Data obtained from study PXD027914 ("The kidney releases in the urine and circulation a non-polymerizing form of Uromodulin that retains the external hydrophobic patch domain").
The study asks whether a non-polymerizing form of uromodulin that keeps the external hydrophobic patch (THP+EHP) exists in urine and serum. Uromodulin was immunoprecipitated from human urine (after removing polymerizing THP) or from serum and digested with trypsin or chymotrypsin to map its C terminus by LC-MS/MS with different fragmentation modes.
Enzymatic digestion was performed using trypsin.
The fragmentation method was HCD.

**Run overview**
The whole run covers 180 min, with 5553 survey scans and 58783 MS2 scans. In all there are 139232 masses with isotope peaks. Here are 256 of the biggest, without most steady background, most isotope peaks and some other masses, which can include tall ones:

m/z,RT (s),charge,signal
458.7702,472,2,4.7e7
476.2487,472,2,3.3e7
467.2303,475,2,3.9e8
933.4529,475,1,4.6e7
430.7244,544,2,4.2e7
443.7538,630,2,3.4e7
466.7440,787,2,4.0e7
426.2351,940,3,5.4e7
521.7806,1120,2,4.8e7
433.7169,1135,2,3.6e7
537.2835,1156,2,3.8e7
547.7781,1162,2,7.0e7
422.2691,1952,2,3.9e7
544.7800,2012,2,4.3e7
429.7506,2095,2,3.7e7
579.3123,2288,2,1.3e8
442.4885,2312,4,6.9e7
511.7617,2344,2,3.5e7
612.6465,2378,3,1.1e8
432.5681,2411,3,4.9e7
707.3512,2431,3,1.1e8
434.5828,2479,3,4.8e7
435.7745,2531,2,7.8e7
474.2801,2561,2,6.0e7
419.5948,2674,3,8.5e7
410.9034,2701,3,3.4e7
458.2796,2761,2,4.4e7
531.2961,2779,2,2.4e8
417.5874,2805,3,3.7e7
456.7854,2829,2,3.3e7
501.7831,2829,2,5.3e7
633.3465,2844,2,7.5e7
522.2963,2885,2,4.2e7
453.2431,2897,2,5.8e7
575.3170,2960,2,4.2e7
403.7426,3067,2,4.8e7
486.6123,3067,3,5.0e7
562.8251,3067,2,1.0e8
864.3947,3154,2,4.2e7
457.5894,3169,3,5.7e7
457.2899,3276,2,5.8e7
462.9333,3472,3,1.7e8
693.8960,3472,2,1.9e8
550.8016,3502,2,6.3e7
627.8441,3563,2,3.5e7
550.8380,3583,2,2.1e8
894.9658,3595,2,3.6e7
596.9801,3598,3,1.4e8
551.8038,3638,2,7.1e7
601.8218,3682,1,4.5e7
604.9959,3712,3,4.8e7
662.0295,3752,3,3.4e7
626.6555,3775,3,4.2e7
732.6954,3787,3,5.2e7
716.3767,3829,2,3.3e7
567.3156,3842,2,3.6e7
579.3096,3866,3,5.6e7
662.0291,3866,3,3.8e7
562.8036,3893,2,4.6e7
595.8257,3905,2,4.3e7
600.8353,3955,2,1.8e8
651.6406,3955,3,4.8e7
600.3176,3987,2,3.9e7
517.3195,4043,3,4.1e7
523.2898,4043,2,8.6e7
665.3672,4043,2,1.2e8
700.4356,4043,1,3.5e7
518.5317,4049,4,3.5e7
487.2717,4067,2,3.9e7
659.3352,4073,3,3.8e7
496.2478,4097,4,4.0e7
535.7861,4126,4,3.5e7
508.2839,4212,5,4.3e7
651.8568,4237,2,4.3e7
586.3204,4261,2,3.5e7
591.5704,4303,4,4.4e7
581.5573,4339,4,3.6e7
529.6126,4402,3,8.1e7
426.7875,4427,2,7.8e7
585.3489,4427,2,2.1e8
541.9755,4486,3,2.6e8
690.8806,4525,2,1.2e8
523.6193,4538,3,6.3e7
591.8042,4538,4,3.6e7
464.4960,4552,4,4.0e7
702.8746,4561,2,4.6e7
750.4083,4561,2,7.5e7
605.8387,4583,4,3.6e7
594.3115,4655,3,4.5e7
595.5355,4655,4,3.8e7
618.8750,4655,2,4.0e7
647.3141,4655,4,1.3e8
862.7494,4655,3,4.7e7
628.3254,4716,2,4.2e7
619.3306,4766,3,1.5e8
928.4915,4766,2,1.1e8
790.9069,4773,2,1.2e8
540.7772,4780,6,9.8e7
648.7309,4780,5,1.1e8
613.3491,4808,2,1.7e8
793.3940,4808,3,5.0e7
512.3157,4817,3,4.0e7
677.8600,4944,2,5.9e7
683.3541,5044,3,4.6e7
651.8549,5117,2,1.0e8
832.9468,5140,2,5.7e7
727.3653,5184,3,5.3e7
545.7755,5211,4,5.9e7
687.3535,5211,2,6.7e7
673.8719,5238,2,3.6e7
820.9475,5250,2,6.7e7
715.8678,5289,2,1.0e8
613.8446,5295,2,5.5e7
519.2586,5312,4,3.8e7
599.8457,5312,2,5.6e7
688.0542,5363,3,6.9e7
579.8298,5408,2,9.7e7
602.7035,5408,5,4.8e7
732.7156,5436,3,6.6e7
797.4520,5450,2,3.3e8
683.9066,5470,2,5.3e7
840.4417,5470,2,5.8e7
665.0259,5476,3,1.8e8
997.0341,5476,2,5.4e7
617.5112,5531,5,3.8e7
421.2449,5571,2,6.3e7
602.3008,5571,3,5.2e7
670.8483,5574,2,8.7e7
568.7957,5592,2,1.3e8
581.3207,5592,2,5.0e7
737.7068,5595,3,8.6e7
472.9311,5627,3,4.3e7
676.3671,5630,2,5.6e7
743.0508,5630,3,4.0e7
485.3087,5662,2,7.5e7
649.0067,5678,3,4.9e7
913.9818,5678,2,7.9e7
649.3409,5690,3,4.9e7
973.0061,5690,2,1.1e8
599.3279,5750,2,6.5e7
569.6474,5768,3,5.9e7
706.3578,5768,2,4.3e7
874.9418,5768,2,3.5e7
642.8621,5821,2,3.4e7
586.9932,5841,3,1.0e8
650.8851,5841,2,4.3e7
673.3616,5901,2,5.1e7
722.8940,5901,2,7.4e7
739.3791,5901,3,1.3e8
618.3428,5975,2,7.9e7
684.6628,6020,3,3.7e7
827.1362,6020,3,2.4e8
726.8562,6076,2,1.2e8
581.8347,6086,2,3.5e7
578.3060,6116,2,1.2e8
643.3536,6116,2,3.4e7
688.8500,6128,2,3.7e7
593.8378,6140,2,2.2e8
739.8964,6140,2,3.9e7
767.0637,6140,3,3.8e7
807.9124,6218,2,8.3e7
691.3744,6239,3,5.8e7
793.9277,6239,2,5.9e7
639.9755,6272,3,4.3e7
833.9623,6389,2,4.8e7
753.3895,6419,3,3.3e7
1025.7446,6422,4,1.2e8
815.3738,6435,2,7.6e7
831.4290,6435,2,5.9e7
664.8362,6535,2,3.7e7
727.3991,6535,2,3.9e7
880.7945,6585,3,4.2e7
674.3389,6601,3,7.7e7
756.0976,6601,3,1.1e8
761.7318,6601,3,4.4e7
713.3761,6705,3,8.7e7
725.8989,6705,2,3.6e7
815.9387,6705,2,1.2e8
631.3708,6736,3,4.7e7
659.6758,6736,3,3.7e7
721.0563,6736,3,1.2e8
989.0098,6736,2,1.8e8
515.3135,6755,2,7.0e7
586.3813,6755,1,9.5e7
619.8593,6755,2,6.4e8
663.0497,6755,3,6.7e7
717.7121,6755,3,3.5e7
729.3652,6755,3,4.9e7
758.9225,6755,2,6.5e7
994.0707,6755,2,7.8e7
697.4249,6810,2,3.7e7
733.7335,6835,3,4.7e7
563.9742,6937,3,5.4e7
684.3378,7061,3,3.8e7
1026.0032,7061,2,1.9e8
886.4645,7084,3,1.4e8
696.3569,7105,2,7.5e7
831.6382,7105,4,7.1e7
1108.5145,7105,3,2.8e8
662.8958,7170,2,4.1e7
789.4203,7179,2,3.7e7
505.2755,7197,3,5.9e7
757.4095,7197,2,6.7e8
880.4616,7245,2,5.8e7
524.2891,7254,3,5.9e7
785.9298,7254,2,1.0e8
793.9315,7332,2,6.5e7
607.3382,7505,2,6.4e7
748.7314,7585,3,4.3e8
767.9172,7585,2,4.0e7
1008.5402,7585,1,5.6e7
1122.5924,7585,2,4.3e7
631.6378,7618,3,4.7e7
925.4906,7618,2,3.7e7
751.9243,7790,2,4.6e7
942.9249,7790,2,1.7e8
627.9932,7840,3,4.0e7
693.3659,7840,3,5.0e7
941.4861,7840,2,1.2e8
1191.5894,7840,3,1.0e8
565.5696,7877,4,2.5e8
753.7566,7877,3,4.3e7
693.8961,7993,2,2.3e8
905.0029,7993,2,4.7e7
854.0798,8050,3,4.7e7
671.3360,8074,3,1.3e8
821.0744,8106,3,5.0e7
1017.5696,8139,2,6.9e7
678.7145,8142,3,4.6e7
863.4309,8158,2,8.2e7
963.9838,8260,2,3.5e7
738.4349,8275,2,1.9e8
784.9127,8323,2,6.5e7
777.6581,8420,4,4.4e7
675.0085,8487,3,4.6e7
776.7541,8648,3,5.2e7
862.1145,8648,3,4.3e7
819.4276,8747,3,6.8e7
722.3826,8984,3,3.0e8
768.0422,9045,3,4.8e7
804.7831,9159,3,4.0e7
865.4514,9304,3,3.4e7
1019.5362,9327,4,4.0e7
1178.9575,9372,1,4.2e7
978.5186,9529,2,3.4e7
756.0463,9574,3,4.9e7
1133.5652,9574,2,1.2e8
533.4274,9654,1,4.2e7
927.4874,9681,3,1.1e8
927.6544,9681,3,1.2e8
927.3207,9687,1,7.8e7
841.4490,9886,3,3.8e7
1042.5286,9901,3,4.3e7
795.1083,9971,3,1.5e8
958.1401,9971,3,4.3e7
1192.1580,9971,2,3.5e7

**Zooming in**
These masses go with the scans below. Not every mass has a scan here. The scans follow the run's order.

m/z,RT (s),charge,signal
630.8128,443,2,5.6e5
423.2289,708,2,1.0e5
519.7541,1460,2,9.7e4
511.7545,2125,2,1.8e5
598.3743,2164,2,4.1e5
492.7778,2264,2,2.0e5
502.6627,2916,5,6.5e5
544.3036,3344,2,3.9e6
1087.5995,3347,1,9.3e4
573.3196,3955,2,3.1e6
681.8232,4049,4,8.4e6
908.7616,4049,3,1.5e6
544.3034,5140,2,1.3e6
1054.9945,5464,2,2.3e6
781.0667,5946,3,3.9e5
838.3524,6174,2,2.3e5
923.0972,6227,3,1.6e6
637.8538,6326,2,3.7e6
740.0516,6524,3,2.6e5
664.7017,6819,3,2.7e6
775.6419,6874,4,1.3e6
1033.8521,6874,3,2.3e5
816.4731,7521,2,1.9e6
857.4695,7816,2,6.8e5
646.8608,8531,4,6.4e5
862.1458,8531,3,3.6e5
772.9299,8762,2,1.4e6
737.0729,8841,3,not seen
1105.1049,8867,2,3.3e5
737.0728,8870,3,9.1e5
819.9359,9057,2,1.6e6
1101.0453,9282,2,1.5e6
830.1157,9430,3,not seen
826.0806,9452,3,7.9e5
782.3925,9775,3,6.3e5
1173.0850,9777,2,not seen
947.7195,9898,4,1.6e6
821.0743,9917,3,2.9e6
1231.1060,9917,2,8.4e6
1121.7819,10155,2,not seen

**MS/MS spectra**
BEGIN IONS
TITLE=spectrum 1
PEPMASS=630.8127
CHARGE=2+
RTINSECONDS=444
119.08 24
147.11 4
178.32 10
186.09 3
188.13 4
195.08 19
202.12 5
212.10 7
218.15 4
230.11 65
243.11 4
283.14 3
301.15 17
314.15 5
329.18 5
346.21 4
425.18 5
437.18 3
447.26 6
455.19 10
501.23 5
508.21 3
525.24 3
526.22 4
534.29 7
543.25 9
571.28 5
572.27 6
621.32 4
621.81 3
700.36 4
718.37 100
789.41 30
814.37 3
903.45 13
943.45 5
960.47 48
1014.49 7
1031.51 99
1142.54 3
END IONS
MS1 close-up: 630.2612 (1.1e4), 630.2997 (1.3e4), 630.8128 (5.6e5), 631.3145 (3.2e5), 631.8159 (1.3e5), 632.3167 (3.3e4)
Matched peaks: 147.11 [y1], 186.09 [int(NA)], 202.12 [a2], 212.10 [b2-18], 218.15 [y2], 230.11 [b2], 243.11 [int(AGN)], 283.14 [b3-18], 301.15 [b3], 314.15 [int(AGNA)], 329.18 [y3-17], 346.21 [y3], 447.26 [y4], 455.19 [b5-17], 501.23 [int(PSSTQ)], 525.24 [b6-18], 526.22 [b6-17], 534.29 [y5], 543.25 [b6], 571.28 [y12-18^2], 572.27 [int(PSSTQA)], 621.32 [y6], 621.81 [parent-18^2], 700.36 [y7-18], 718.37 [y7], 789.41 [y8], 814.37 [b9], 903.45 [y9], 943.45 [y10-17], 960.47 [y10], 1014.49 [y11-17], 1031.51 [y11], 1142.54 [y12-17]
Best match: TQAGNAPSSTQAK
Match probability: 0.99

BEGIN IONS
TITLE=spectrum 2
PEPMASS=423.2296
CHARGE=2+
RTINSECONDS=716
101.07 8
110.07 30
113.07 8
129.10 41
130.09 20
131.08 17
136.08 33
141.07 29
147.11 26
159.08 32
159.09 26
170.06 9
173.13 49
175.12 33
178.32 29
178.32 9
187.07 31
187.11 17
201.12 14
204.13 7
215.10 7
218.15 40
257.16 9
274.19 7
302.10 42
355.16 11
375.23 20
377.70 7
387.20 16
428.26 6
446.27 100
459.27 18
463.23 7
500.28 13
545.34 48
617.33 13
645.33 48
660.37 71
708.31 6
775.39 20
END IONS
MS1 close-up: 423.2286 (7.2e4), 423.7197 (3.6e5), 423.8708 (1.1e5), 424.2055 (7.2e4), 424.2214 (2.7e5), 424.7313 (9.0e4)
Matched peaks: -
Best match: unidentified

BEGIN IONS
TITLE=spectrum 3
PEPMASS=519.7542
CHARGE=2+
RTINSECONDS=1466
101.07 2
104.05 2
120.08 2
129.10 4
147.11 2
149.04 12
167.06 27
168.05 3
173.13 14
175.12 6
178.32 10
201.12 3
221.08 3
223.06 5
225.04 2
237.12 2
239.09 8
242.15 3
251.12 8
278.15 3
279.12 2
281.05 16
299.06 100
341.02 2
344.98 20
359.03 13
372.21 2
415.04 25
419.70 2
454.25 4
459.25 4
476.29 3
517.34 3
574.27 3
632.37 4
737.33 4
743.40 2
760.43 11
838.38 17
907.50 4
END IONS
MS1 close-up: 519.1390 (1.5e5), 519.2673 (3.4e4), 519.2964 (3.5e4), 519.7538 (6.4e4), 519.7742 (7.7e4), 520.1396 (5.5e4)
Matched peaks: 120.08 [imm. F], 173.13 [a2], 175.12 [y1], 201.12 [b2], 419.70 [y6^2], 459.25 [y3], 574.27 [y4], 737.33 [y5], 838.38 [y6]
Best match: TVTYDFHR
Match probability: 0.99

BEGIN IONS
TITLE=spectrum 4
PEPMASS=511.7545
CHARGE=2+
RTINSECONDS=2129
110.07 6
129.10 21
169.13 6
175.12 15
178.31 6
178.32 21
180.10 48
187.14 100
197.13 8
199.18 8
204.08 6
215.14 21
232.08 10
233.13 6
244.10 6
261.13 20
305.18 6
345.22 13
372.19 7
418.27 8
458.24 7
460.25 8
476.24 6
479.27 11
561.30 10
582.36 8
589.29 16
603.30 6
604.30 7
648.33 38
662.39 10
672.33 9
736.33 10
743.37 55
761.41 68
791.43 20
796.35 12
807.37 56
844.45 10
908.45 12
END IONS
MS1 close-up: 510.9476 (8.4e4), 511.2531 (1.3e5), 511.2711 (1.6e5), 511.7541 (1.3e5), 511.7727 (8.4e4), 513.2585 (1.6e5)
Matched peaks: 129.10 [y1-18], 204.08 [a2], 232.08 [b2], 305.18 [y3], 418.27 [y4], 476.24 [y8^2], 662.39 [y6], 791.43 [y7]
Best match: AC[Carbamidomethyl]EMILASK
Match probability: 0.90
Likely also present: TIAM[Oxidation]EDGLR/2 at m/z 511.25, with 175.12 [y1], 215.14 [b2], 345.22 [y3], 460.25 [y4], 589.29 [y5], 736.33 [y6], 807.37 [y7]

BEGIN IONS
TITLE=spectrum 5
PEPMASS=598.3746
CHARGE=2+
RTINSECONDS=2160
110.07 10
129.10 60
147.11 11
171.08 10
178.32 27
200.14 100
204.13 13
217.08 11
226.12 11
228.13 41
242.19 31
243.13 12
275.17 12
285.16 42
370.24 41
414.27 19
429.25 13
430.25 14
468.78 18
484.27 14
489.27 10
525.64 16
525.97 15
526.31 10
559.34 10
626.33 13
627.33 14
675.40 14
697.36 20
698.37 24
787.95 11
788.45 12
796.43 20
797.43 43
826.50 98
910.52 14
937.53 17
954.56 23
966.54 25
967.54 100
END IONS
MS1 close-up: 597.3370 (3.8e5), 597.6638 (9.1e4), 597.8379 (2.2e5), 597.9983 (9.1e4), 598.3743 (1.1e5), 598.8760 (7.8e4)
Matched peaks: 129.10 [y1-18], 147.11 [y1], 242.19 [b2], 370.24 [b3], 468.78 [y9-18^2], 559.34 [y5], 826.50 [y8], 937.53 [y9-17], 954.56 [y9]
Best match: LKQPAVIAEVK
Match probability: 0.90
Likely also present: NIGIVAHVDAGK/2 at m/z 597.34, with 204.13 [y2], 228.13 [b2], 275.17 [y3], 285.16 [b3], 489.27 [y5], 626.33 [y6], 697.36 [y7], 796.43 [y8], 966.54 [y10]

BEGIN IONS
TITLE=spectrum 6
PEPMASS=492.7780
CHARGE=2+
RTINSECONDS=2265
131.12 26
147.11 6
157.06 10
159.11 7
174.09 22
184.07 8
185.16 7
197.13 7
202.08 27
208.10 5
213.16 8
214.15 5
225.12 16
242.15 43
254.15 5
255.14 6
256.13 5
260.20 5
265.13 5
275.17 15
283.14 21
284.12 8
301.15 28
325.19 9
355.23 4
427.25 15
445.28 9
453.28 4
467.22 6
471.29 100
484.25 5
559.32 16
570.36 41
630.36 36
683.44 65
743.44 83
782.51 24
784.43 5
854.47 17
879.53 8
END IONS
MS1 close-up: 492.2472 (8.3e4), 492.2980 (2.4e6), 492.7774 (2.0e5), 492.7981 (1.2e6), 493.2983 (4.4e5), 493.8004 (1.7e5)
Matched peaks: -
Best match: no reliable match
Some peaks fit a peptide that may have been co-isolated: NSVIVPVGAK/2 at m/z 492.30, with 147.11 [y1], 202.08 [b2], 275.17 [y3], 301.15 [b3], 471.29 [y5], 570.36 [y6], 683.44 [y7], 782.51 [y8]

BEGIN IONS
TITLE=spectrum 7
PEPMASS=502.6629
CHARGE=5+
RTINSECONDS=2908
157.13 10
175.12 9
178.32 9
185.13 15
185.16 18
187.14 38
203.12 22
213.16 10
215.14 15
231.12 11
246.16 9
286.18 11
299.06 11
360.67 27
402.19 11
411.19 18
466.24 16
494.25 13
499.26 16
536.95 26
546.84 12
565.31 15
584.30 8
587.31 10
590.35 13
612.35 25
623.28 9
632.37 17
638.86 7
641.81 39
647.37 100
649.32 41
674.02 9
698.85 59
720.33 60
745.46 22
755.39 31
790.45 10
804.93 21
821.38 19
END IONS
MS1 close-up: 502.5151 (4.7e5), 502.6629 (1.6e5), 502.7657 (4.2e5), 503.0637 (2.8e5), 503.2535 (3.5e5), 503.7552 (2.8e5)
Matched peaks: 175.12 [y1], 203.12 [a2], 231.12 [b2], 246.16 [y2], 286.18 [int(SVV)], 466.24 [y12^3], 536.95 [y14^3], 649.32 [y11^2], 698.85 [y12^2], 755.39 [y13^2], 804.93 [y14^2]
Best match: MVLEQGGSVVIVGHREDKAEEAR
Match probability: 0.90

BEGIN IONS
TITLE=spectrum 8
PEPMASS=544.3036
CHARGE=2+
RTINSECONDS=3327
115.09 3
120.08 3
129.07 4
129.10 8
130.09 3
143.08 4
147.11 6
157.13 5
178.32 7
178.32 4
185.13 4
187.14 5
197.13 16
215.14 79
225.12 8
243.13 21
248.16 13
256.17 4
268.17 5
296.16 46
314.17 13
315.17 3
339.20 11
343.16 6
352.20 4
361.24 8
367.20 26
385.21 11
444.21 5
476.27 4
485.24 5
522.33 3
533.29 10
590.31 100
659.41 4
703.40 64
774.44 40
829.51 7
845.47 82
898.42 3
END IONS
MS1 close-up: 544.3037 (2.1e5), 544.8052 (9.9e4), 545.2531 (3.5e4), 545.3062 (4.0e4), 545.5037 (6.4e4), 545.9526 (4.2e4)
Matched peaks: 115.09 [int(AA-28)], 129.10 [y1-18], 130.09 [y1-17], 143.08 [int(AA)], 147.11 [y1], 157.13 [int(IA-28)], 185.13 [int(IA)], 215.14 [a2], 225.12 [b2-18], 243.13 [b2], 248.16 [y2], 256.17 [int(IAA)], 296.16 [b3-18], 314.17 [b3], 343.16 [int(LGGD)], 352.20 [y7^2], 361.24 [y3], 367.20 [b4-18], 385.21 [b4], 476.27 [y4], 533.29 [y5], 590.31 [y6], 703.40 [y7], 774.44 [y8], 845.47 [y9]
Best match: EIAALGGDITK
Match probability: 0.99

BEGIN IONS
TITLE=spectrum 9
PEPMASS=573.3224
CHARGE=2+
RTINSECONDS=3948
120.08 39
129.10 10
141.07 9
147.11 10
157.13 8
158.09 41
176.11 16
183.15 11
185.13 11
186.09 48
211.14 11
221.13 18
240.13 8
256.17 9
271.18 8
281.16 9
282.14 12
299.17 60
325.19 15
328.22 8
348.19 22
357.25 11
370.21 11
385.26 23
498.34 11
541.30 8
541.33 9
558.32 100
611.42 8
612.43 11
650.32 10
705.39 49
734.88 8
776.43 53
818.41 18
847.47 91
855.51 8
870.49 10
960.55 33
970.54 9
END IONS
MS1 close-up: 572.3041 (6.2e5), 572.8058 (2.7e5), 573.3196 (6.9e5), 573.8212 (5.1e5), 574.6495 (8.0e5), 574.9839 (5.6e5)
Matched peaks: 120.08 [imm. F], 129.10 [y1-18], 147.11 [y1], 157.13 [int(AL-28)], 158.09 [a2], 183.15 [int(PI-28)], 185.13 [int(AL)], 186.09 [b2], 211.14 [int(PI)], 256.17 [int(ALA)], 271.18 [a3], 281.16 [b3-18], 282.14 [b3-17], 299.17 [b3], 325.19 [int(PIN)], 348.19 [y3], 370.21 [b4], 541.30 [y5-17], 558.32 [y5], 705.39 [y6], 776.43 [y7], 847.47 [y8], 960.55 [y9]
Best match: NALAAFPINSK
Match probability: 0.99

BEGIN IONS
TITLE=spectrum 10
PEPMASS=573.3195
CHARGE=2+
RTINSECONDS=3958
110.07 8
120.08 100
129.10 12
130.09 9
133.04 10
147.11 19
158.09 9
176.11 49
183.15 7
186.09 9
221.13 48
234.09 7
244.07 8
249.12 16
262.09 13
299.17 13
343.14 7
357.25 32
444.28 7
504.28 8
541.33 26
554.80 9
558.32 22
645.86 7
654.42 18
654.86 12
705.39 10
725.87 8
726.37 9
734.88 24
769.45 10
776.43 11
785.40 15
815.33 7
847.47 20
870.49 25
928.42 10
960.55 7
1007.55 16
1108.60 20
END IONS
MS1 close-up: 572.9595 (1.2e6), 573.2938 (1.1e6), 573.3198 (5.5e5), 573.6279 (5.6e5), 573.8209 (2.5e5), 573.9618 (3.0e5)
The same precursor as scan 9 and at about the same time. Recurring here: scan 9's b2, b3, y1, y5, y6, y7, y8 and y9.
Matched peaks: 120.08 [imm. F], 129.10 [y1-18], 130.09 [y1-17], 147.11 [y1], 158.09 [a2], 186.09 [b2], 299.17 [b3], 558.32 [y5], 705.39 [y6], 776.43 [y7], 847.47 [y8], 960.55 [y9]
Best match: NALAAFPINSK
Match probability: 0.99

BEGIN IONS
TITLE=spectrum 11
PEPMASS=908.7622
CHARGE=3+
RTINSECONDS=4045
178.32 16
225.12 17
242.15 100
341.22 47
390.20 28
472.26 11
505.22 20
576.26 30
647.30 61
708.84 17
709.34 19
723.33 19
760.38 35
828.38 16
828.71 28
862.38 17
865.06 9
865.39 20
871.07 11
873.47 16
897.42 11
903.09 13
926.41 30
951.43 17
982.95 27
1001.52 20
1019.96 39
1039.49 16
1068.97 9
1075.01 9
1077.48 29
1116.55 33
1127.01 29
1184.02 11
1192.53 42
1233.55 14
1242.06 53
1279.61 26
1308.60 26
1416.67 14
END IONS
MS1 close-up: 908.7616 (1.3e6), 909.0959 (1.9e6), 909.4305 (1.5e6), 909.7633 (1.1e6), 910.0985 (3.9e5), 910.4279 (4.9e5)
Matched peaks: 225.12 [b2-17], 242.15 [b2], 341.22 [b3], 390.20 [y3], 472.26 [b4], 505.22 [y4], 576.26 [y5], 647.30 [y6], 708.84 [y12^2], 709.34 [y12^2+i], 723.33 [b13^2], 760.38 [y7], 828.38 [y22^3], 828.71 [y22^3+i], 862.38 [b15^2], 871.07 [y23^3], 873.47 [y8], 903.09 [parent-17^3], 926.41 [b16^2], 951.43 [y17^2], 982.95 [b17^2], 1001.52 [y9], 1019.96 [y18^2], 1039.49 [b18^2], 1068.97 [y19-17^2], 1075.01 [b19^2], 1077.48 [y19^2], 1116.55 [y10], 1127.01 [y20^2], 1184.02 [y21-17^2], 1192.53 [y21^2], 1233.55 [y22-17^2], 1242.06 [y22^2], 1279.61 [y11], 1308.60 [b12], 1416.67 [y12]
Best match: IQVMVDHANNGEHYDQLIAADNEK
Match probability: 0.99

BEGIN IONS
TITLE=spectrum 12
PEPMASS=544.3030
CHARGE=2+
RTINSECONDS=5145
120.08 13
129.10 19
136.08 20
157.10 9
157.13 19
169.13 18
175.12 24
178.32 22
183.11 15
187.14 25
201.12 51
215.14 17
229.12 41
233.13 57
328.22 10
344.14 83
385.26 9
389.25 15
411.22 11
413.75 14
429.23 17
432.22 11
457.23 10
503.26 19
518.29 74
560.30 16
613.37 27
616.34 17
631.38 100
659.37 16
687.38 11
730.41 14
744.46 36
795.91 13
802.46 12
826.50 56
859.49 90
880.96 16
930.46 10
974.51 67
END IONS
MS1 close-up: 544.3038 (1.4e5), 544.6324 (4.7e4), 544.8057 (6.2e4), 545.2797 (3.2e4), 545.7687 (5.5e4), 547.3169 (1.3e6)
Matched peaks: 175.12 [y1], 187.14 [int(TI-28)], 201.12 [a2], 215.14 [int(TI)], 229.12 [b2], 344.14 [b3], 389.25 [y3], 429.23 [a4], 457.23 [b4], 518.29 [y4], 613.37 [y5-18], 631.38 [y5], 744.46 [y6], 859.49 [y7], 974.51 [y8]
Best match: LDDLIETIR
Match probability: 0.50
Close rivals: LDDLIETLR (prob. 0.50)
These differ only by I and L, which have the same mass.

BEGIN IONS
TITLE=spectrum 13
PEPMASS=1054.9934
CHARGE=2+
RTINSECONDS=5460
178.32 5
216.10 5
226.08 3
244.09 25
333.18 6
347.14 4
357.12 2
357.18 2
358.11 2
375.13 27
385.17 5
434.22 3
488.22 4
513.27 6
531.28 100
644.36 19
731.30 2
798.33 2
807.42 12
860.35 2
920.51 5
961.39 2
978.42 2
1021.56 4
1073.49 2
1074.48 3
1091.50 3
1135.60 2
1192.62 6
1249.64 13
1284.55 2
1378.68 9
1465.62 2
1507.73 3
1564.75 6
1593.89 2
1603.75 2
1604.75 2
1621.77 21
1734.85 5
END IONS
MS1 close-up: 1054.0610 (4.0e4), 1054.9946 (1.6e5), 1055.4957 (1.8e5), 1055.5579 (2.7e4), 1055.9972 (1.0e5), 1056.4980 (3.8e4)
Matched peaks: 216.10 [a2], 226.08 [b2-18], 244.09 [b2], 333.18 [y3], 347.14 [a3], 357.12 [b3-18], 357.18 [int(LGGE)], 358.11 [b3-17], 375.13 [b3], 385.17 [int(PTGE)], 434.22 [y4], 488.22 [b4], 513.27 [y5-18], 531.28 [y5], 644.36 [y6], 731.30 [b7], 807.42 [y7], 860.35 [b8], 920.51 [y8], 1021.56 [y9], 1135.60 [y10], 1192.62 [y11], 1249.64 [y12], 1284.55 [b13-18], 1378.68 [y13], 1465.62 [b14], 1507.73 [y14], 1564.75 [y15], 1603.75 [y16-18], 1604.75 [y16-17], 1621.77 [y16], 1734.85 [y17]
Best match: NEMLGGEEGGNTLYIPTGEK
Match probability: 0.50
Close rivals: NEMLGGEEGGNTIYIPTGEK (prob. 0.50)
These differ only by I and L, which have the same mass.

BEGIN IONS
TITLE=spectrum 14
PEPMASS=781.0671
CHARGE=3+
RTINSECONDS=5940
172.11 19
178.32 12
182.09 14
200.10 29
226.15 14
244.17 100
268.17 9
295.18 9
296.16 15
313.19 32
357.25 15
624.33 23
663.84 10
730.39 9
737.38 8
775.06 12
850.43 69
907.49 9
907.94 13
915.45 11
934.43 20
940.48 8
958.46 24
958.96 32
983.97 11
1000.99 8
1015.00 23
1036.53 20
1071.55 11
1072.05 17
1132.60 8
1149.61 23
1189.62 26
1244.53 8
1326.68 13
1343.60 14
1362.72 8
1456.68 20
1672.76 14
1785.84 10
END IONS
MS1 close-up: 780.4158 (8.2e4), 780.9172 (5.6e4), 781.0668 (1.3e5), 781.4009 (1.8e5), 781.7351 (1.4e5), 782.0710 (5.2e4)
Matched peaks: 172.11 [a2], 182.09 [b2-18], 200.10 [b2], 226.15 [y2-18], 244.17 [y2], 295.18 [b3-18], 296.16 [b3-17], 313.19 [b3], 357.25 [y3], 624.33 [b6-18], 663.84 [y13^2], 737.38 [y14^2], 775.06 [parent-18^3], 850.43 [y16^2], 907.94 [y17^2], 934.43 [b18-18^2], 958.46 [y18^2], 958.96 [y18^2+i], 983.97 [b19-18^2], 1015.00 [y19^2], 1071.55 [y20^2], 1072.05 [y20^2+i], 1132.60 [y11], 1189.62 [y12], 1326.68 [y13]
Best match: QAILTDPEFHGGSFQEAGVIPK
Match probability: 0.99

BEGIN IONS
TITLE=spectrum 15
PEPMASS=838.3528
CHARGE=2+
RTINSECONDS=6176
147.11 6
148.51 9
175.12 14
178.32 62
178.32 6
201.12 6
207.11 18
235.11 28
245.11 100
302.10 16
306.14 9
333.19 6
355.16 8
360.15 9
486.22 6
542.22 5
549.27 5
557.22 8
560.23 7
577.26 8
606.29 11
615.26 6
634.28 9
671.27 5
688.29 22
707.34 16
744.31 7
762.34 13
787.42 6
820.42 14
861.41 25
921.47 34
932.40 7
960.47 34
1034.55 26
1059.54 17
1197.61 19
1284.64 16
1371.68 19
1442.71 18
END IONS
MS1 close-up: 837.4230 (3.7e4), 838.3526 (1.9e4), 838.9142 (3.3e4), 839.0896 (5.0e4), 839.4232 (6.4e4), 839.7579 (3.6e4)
Matched peaks: 245.11 [y2], 302.10 [b3], 355.16 [y3-18], 360.15 [int(PFD)], 486.22 [b5], 560.23 [int(PFDAE)], 615.26 [b6], 688.29 [int(PFDAEQ)], 744.31 [b7], 932.40 [y8]
Best match: DGELAEEPFDAEQPE
Match probability: 0.90

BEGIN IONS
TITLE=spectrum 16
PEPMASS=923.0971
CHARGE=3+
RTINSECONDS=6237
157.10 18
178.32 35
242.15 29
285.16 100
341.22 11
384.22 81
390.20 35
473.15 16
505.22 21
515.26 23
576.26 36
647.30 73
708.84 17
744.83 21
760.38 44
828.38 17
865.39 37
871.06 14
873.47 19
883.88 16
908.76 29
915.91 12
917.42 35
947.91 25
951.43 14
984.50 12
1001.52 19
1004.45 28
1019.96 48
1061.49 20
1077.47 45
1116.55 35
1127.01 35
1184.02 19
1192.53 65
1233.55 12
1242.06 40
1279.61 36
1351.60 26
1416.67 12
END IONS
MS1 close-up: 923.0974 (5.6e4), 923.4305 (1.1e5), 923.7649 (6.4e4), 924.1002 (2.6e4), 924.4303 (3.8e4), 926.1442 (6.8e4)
Relative to scan 11, this peptide measures about 43.00 Da heavier. Shared peaks include that scan's y17^2, y18^2, y19^2, y20^2, y21^2, y22^2, y22^3 and y23^3. Shifted by that mass, divided by the ion's charge: scan 11's b2 to 285.16, b3 to 384.22, b4 to 515.26, b12 to 1351.60, b13^2 to 744.83.
Matched peaks: 157.10 [b1], 242.15 [int(QL)], 285.16 [b2], 384.22 [b3], 390.20 [y3], 505.22 [y4], 515.26 [b4], 576.26 [y5], 647.30 [y6], 708.84 [y12^2], 744.83 [b13^2], 760.38 [y7], 828.38 [y22^3], 871.06 [y23^3], 873.47 [y8], 883.88 [b15^2], 915.91 [y16^2], 917.42 [parent-17^3], 947.91 [b16^2], 951.43 [y17^2], 984.50 [y9-17], 1001.52 [y9], 1004.45 [b17^2], 1019.96 [y18^2], 1077.47 [y19^2], 1116.55 [y10], 1127.01 [y20^2], 1184.02 [y21-17^2], 1192.53 [y21^2], 1233.55 [y22-17^2], 1242.06 [y22^2], 1279.61 [y11], 1351.60 [b12], 1416.67 [y12]
Best match: [Carbamyl]-IQVMVDHANNGEHYDQLIAADNEK
Match probability: 0.60
Close rivals: other (prob. 0.40)

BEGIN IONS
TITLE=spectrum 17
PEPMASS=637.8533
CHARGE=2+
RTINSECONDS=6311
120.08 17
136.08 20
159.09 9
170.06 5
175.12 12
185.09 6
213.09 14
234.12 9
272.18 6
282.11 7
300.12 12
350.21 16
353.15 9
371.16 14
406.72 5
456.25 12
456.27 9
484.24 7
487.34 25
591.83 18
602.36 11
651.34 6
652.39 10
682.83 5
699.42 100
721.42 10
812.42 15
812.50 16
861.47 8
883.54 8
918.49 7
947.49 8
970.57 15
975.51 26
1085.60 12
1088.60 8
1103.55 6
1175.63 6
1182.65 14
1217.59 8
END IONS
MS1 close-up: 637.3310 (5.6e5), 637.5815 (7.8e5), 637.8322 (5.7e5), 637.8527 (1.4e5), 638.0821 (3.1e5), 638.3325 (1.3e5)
Matched peaks: 120.08 [imm. F], 651.34 [y5], 861.47 [y7], 918.49 [y8], 975.51 [y9], 1088.60 [y10], 1175.63 [y11]
Best match: VSLGGPIFDIEK
Match probability: 0.80
Close rivals: VSLGGPIFDLEK (prob. 0.10)
These differ only by I and L, which have the same mass.

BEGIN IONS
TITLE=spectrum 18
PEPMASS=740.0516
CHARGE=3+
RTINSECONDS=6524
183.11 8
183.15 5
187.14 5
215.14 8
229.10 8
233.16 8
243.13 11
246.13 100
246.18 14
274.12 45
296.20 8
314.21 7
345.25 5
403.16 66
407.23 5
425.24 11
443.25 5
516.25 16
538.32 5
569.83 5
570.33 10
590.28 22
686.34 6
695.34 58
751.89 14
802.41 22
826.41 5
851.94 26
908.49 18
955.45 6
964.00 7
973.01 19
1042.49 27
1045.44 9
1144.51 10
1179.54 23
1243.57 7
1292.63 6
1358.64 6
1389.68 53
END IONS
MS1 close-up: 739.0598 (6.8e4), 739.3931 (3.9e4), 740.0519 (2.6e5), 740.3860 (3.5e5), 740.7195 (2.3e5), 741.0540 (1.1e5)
Matched peaks: 187.14 [int(TL-28)], 215.14 [int(TL)], 243.13 [int(LE)], 246.13 [a2], 246.18 [y2], 274.12 [b2], 296.20 [int(LVT-18)], 314.21 [int(LVT)], 345.25 [y3], 403.16 [b3], 443.25 [int(ELVT)], 516.25 [b4], 590.28 [y10^2], 686.34 [y12-18^2], 695.34 [y12^2], 751.89 [y13^2], 802.41 [y14^2], 826.41 [y7], 851.94 [y15^2], 908.49 [y16^2], 955.45 [y8], 964.00 [y17-18^2], 973.01 [y17^2], 1042.49 [y9], 1179.54 [y10], 1292.63 [y11], 1389.68 [y12]
Best match: C[Carbamidomethyl]LELVTLPIHSEC[Carbamidomethyl]SYAVVK
Match probability: 0.90

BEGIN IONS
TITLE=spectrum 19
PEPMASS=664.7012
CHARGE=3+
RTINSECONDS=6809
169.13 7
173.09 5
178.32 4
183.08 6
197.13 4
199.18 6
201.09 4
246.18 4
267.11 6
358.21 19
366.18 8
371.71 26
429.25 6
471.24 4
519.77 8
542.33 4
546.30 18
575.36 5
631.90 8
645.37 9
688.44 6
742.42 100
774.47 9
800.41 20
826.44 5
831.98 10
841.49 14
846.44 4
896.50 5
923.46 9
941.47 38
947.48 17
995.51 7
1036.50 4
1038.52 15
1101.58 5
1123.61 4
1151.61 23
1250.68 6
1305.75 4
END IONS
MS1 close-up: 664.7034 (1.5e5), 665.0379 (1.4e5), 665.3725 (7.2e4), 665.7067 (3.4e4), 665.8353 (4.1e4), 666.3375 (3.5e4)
Matched peaks: 169.13 [int(VP-28)], 197.13 [int(VP)], 199.18 [a2], 371.71 [y7^2], 471.24 [b8^2], 519.77 [b9^2], 546.30 [y5], 645.37 [y6], 742.42 [y7], 826.44 [b7], 841.49 [y8], 923.46 [b8-18], 941.47 [b8], 1038.52 [b9], 1123.61 [a10], 1151.61 [b10], 1250.68 [b11]
Best match: LLFHSLDDPIVPVSNGIR
Match probability: 0.45
Close rivals: LLFHSLDDPIVPVSNGLR (prob. 0.45)
These differ only by I and L, which have the same mass.

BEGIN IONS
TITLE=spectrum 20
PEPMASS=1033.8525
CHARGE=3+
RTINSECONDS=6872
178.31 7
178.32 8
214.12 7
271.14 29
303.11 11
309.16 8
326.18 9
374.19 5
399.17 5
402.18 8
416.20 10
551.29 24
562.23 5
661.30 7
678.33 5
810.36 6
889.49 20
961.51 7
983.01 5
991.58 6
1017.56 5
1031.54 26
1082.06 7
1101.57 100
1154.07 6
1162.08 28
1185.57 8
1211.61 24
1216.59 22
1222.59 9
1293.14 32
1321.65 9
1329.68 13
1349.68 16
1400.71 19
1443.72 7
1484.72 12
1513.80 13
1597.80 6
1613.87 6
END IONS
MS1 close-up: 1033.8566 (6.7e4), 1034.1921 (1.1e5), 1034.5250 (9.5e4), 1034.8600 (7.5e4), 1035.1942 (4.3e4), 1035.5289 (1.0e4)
Matched peaks: 214.12 [b2], 271.14 [b3], 303.11 [int(NGM)], 374.19 [a4], 402.18 [b4], 416.20 [int(NGML)], 551.29 [y9^2], 661.30 [b6-17], 678.33 [b6], 889.49 [y7], 983.01 [y17^2], 1031.54 [y18^2], 1082.06 [y19^2], 1101.57 [y9], 1162.08 [y20^2], 1211.61 [y21^2], 1216.59 [y10], 1293.14 [y22^2], 1329.68 [y11], 1349.68 [y23^2], 1400.71 [y12], 1443.72 [y25^2], 1513.80 [y13]
Best match: VNGMLYVC[Carbamidomethyl]TPHSQVIALDPDTGKEIWR
Match probability: 0.99

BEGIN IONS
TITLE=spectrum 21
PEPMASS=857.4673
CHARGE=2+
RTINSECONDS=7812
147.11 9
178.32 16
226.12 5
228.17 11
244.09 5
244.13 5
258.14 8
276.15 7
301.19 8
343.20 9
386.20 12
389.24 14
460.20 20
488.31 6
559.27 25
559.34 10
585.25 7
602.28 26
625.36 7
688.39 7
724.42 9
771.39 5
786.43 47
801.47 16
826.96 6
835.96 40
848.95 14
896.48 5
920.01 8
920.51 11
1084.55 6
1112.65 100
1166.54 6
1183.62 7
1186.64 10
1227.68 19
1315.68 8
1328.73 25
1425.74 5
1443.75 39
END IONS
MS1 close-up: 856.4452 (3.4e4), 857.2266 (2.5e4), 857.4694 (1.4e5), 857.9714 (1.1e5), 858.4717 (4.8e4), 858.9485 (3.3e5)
Matched peaks: 147.11 [y1], 244.13 [int(KD)], 258.14 [y2-18], 276.15 [y2], 386.20 [b3], 389.24 [y3], 460.20 [int(KDTD)], 488.31 [y4], 559.34 [y5], 585.25 [b5-17], 602.28 [b5], 625.36 [int(PTILEA)], 688.39 [y6], 786.43 [y14^2], 801.47 [y7], 848.95 [parent-17^2], 1112.65 [y10], 1227.68 [y11], 1328.73 [y12], 1425.74 [y13-18], 1443.75 [y13]
Best match: [Carbamyl]-VKDTDPTILEAVLEK
Match probability: 0.90

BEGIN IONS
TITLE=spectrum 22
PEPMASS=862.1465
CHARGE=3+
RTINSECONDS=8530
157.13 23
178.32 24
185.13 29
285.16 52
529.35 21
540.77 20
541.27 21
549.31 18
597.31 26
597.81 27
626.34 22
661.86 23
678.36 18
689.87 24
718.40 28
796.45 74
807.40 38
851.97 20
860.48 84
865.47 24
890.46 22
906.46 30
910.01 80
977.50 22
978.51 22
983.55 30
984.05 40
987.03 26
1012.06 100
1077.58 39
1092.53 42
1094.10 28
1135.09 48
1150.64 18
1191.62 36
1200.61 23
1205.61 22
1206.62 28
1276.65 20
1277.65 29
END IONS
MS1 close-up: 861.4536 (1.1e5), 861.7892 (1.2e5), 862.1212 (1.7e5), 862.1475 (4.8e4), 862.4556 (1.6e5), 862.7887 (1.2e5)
Matched peaks: 285.16 [b3], 865.47 [y16^2], 890.46 [y8], 978.51 [y18-17^2], 987.03 [y18^2], 1094.10 [y20^2], 1150.64 [y21^2], 1191.62 [y11]
Best match: NGLITLKDPTNILSTIKDITGNDK
Match probability: 0.90
Likely also present: LDDKVVHSADLIALDAVEEGGIFR/3 at m/z 861.46, with 549.31 [y5], 678.36 [y6], 807.40 [y7], 906.46 [y8], 977.50 [y9], 1092.53 [y10], 1205.61 [y11], 1276.65 [y12]

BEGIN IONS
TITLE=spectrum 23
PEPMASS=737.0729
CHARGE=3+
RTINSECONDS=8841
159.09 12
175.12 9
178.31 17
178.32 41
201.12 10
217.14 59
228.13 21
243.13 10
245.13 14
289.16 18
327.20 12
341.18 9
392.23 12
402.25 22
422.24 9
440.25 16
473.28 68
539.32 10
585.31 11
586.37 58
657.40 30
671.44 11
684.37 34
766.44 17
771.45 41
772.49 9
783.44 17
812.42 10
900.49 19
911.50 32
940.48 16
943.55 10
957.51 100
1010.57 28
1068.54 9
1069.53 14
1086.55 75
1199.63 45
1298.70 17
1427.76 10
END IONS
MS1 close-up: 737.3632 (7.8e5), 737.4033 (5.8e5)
Matched peaks: 175.12 [y1], 201.12 [int(IS)], 217.14 [a2], 228.13 [int(VQ)], 243.13 [int(LE)], 245.13 [b2], 289.16 [y2], 327.20 [int(VVQ)], 341.18 [int(SGPV)], 402.25 [y3], 473.28 [y4], 585.31 [b6], 586.37 [y5], 657.40 [y6], 684.37 [b7], 771.45 [y7], 783.44 [b8], 900.49 [y8], 911.50 [b9], 940.48 [y9-17], 957.51 [y9], 1010.57 [b10], 1068.54 [y10-18], 1069.53 [y10-17], 1086.55 [y10], 1199.63 [y11], 1298.70 [y12]
Best match: MISGPVVVQVLEGENAIALNR
Match probability: 0.99

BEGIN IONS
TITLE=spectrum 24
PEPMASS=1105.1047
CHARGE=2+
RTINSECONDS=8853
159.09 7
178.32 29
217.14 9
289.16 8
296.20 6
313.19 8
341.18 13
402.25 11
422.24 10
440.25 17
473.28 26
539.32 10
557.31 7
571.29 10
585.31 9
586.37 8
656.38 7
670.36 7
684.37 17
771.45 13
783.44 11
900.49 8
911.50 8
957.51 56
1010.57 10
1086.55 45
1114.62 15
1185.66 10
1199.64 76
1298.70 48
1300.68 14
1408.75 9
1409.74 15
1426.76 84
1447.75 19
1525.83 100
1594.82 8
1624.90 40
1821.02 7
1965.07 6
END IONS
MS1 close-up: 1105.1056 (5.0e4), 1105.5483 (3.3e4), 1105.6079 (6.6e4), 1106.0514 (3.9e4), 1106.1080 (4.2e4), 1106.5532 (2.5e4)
The same neutral mass as scan 23, in a different charge state and at about the same time. Shared peaks include scan 23's y4, y5, y7, y8, y9, y10, y11 and y12.
Matched peaks: 217.14 [a2], 289.16 [y2], 296.20 [int(PVV)], 341.18 [int(SGPV)], 402.25 [y3], 473.28 [y4], 557.31 [a6], 585.31 [b6], 586.37 [y5], 656.38 [a7], 684.37 [b7], 771.45 [y7], 783.44 [b8], 900.49 [y8], 911.50 [b9], 957.51 [y9], 1010.57 [b10], 1086.55 [y10], 1199.64 [y11], 1298.70 [y12], 1408.75 [y13-18], 1409.74 [y13-17], 1426.76 [y13], 1525.83 [y14], 1624.90 [y15], 1821.02 [y17], 1965.07 [y19]
Best match: MISGPVVVQVLEGENAIALNR
Match probability: 0.99

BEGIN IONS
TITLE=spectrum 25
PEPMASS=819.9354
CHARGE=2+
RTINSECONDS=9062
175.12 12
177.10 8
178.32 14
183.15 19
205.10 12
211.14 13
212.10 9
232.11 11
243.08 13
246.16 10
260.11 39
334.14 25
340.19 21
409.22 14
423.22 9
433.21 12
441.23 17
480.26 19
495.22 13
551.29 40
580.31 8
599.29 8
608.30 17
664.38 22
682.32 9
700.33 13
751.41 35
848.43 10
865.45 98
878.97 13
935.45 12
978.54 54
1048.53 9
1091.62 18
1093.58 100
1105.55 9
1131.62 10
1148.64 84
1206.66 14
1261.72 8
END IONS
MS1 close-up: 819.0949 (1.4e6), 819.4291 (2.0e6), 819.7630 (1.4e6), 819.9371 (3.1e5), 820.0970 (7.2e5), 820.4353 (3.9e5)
Matched peaks: 175.12 [y1], 177.10 [a2], 205.10 [b2], 246.16 [y2], 334.14 [b3], 433.21 [b4], 1093.58 [y10], 1206.66 [y11]
Best match: GFEVLPSAANFIFAR
Match probability: 0.90
Likely also present: VC[Carbamidomethyl]PIETPEGPNIGLINSLAAYAR/3 at m/z 819.09, with 260.11 [b2], 409.22 [y3], 480.26 [y4], 551.29 [y5], 599.29 [b5], 664.38 [y6], 700.33 [b6], 751.41 [y7], 865.45 [y8], 978.54 [y9], 1091.62 [y10], 1148.64 [y11], 1261.72 [y12]

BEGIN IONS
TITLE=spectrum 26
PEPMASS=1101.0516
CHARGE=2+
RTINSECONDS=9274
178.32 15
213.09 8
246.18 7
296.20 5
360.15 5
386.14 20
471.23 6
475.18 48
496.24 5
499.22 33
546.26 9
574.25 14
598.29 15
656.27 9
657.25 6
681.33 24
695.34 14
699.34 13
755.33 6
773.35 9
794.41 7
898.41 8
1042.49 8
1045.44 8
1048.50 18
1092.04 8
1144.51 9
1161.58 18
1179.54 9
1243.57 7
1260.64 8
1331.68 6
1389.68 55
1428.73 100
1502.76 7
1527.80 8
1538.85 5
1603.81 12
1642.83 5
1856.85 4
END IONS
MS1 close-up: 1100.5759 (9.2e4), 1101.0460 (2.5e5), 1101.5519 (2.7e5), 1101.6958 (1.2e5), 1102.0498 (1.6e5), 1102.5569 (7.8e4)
Compared with scan 18, the neutral mass is about 17.04 Da lighter. Shared peaks include scan 18's y2, y9, y10, y12 and y12^2.
Matched peaks: 246.18 [y2], 386.14 [b3], 471.23 [a4], 499.22 [b4], 598.29 [b5], 681.33 [b6-18], 695.34 [y12^2], 699.34 [b6], 794.41 [b7-18], 1042.49 [y9], 1092.04 [parent-18^2], 1179.54 [y10], 1389.68 [y12], 1502.76 [y13], 1603.81 [y14], 1856.85 [b16]
Best match: C[Pyro-carbamidomethyl]LELVTLPIHSEC[Carbamidomethyl]SYAVVK
Match probability: 0.70
Close rivals: other (prob. 0.30)

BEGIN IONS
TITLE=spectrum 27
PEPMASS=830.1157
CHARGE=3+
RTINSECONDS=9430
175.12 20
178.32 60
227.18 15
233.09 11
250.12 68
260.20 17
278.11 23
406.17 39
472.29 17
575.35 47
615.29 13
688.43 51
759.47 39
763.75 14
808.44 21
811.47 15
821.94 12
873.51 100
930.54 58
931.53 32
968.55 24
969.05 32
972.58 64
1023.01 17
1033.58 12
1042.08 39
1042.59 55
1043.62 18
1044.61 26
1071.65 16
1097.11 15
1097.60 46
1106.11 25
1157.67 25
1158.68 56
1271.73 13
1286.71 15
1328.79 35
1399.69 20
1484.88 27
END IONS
Matched peaks: 175.12 [y1], 250.12 [a2], 278.11 [b2], 406.17 [b3], 575.35 [y5], 688.43 [y6], 759.47 [y7], 811.47 [y16^2], 873.51 [y8], 968.55 [y20^2], 969.05 [y20^2+i], 972.58 [y9], 1033.58 [y21-17^2], 1042.08 [y21^2], 1042.59 [y21^2+i], 1071.65 [y10], 1097.11 [y22-18^2], 1097.60 [y22-17^2], 1106.11 [y22^2], 1158.68 [y11], 1328.79 [y13], 1484.88 [y15]
Best match: NYQFSGGLHGVGISVVNALSTLVR
Match probability: 0.99

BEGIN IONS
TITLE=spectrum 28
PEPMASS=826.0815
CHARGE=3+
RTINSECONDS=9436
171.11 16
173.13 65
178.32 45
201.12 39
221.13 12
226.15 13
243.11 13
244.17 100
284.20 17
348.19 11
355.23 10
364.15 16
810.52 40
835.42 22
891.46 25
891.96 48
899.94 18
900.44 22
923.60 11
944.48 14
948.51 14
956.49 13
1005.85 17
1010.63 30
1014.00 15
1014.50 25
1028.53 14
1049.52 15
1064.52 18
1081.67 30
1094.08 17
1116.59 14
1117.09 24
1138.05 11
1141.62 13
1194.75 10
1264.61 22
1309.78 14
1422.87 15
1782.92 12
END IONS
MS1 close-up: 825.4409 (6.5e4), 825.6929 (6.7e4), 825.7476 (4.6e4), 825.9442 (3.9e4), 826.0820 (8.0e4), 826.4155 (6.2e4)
Matched peaks: -
Best match: no confident match

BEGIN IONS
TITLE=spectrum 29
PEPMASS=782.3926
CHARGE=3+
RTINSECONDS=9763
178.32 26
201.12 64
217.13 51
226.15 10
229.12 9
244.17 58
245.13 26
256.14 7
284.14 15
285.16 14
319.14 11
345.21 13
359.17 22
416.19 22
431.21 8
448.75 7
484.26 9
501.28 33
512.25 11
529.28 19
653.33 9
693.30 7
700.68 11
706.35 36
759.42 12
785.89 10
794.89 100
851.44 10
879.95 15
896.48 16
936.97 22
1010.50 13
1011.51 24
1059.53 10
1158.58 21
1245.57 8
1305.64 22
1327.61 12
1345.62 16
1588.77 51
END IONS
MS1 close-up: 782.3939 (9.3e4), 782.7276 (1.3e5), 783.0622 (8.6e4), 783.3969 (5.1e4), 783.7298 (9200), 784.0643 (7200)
Matched peaks: 201.12 [a2], 217.13 [int(PF-28)], 226.15 [y2-18], 229.12 [b2], 244.17 [y2], 245.13 [int(PF)], 256.14 [int(PW-28)], 284.14 [int(PW)], 285.16 [int(NGL)], 319.14 [int(FNG)], 345.21 [y3], 359.17 [int(PFN)], 416.19 [int(PFNG)], 431.21 [int(PWF)], 448.75 [y8^2], 529.28 [int(PFNGL)], 653.33 [y11^2], 693.30 [int(PWFFD)], 706.35 [y18^3], 759.42 [y7], 785.89 [y13-18^2], 794.89 [y13^2], 851.44 [y14^2], 879.95 [y15^2], 896.48 [y8], 936.97 [y16^2], 1010.50 [y17^2], 1011.51 [y9], 1158.58 [y10], 1305.64 [y11], 1588.77 [y13]
Best match: DIPFNGLPWFFDHAETITPK
Match probability: 0.99

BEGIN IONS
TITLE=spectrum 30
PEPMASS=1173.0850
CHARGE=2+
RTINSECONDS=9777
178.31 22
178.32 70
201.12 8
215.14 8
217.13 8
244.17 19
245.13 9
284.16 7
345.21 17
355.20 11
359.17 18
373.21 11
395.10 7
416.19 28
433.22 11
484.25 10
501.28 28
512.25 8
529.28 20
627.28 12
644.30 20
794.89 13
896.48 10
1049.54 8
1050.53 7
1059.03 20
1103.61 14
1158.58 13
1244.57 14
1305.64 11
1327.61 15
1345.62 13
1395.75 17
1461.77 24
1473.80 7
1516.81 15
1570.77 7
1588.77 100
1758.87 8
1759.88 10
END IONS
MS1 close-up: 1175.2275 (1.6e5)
The same neutral mass as scan 29, at another charge and at about the same time. The peaks in common include scan 29's y2, y3, y8, y10, y11, y13 and y13^2.
Matched peaks: 201.12 [a2], 244.17 [y2], 345.21 [y3], 359.17 [int(PFN)], 416.19 [int(PFNG)], 529.28 [int(PFNGL)], 627.28 [b6-17], 644.30 [b6], 794.89 [y13^2], 896.48 [y8], 1059.03 [y18^2], 1158.58 [y10], 1305.64 [y11], 1570.77 [y13-18], 1588.77 [y13], 1758.87 [y15], 1759.88 [y15+i]
Best match: DIPFNGLPWFFDHAETITPK
Match probability: 0.90

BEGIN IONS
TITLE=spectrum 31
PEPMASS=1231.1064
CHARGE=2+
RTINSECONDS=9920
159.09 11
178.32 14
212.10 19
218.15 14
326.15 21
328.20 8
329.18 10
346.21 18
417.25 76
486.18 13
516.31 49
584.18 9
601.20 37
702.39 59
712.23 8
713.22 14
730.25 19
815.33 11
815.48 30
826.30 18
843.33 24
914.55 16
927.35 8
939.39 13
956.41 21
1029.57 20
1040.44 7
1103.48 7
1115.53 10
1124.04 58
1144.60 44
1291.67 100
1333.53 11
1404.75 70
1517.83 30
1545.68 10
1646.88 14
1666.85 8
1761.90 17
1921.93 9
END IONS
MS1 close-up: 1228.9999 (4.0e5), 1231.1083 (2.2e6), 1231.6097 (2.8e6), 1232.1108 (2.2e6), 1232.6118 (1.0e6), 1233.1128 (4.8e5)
Matched peaks: 159.09 [imm. W], 212.10 [int(PN)], 218.15 [y2], 326.15 [int(PNN)], 328.20 [y3-18], 329.18 [y3-17], 346.21 [y3], 417.25 [y4], 486.18 [int(PNNC[Carbamidomethyl])], 516.31 [y5], 601.20 [int(PNNC[Carbamidomethyl]D)], 702.39 [y6], 730.25 [int(PNNC[Carbamidomethyl]DE)], 815.33 [b7], 815.48 [y7], 914.55 [y8], 927.35 [b8-17], 1029.57 [y9], 1040.44 [b9-17], 1115.53 [y19-17^2], 1124.04 [y19^2], 1144.60 [y10], 1291.67 [y11], 1404.75 [y12], 1517.83 [y13], 1646.88 [y14], 1761.90 [y15], 1921.93 [y16]
Best match: LTPNNC[Carbamidomethyl]DELLFDDVLWVAQAK
Match probability: 0.99

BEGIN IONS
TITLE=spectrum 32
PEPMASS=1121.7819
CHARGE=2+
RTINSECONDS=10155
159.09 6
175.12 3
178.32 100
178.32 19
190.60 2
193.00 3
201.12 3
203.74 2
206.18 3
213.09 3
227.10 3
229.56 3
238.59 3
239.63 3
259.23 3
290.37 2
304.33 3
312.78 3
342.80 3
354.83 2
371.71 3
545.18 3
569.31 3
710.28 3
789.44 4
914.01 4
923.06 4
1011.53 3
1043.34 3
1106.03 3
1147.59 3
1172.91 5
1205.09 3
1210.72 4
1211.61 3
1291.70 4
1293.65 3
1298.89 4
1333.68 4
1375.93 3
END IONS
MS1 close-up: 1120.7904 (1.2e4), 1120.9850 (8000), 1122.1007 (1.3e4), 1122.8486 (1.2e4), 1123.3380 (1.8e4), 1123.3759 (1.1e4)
Matched peaks: -
Best match: not identified

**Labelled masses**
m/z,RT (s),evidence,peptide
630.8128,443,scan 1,TQAGNAPSSTQAK
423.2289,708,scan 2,unknown
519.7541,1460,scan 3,TVTYDFHR
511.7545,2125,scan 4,AC[Carbamidomethyl]EMILASK
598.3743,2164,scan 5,LKQPAVIAEVK
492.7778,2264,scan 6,unknown
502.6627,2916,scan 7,MVLEQGGSVVIVGHREDKAEEAR
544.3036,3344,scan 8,EIAALGGDITK
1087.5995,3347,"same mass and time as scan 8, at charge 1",EIAALGGDITK
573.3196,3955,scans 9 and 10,NALAAFPINSK
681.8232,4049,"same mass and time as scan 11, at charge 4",IQVMVDHANNGEHYDQLIAADNEK
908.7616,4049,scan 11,IQVMVDHANNGEHYDQLIAADNEK
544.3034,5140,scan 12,LDDLIETIR (I or L uncertain)
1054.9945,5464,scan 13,NEMLGGEEGGNTLYIPTGEK (I or L uncertain)
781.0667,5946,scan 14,QAILTDPEFHGGSFQEAGVIPK
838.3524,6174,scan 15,DGELAEEPFDAEQPE
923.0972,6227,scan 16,[Carbamyl]-IQVMVDHANNGEHYDQLIAADNEK (uncertain)
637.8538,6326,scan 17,VSLGGPIFDIEK (I or L uncertain)
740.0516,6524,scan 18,C[Carbamidomethyl]LELVTLPIHSEC[Carbamidomethyl]SYAVVK
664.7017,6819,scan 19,LLFHSLDDPIVPVSNGIR (I or L uncertain)
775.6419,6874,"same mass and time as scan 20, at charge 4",VNGMLYVC[Carbamidomethyl]TPHSQVIALDPDTGKEIWR
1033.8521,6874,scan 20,VNGMLYVC[Carbamidomethyl]TPHSQVIALDPDTGKEIWR
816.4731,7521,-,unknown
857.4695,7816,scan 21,[Carbamyl]-VKDTDPTILEAVLEK
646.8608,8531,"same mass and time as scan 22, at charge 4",NGLITLKDPTNILSTIKDITGNDK
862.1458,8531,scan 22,NGLITLKDPTNILSTIKDITGNDK
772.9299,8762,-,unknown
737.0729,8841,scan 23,MISGPVVVQVLEGENAIALNR
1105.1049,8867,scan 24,MISGPVVVQVLEGENAIALNR
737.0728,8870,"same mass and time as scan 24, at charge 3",MISGPVVVQVLEGENAIALNR
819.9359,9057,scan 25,GFEVLPSAANFIFAR
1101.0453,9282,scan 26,C[Pyro-carbamidomethyl]LELVTLPIHSEC[Carbamidomethyl]SYAVVK (uncertain)
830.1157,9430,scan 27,NYQFSGGLHGVGISVVNALSTLVR
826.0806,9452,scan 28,unknown
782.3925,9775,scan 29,DIPFNGLPWFFDHAETITPK
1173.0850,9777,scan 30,DIPFNGLPWFFDHAETITPK
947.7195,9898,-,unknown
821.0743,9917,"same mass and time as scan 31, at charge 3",LTPNNC[Carbamidomethyl]DELLFDDVLWVAQAK
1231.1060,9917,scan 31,LTPNNC[Carbamidomethyl]DELLFDDVLWVAQAK
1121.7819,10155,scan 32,unknown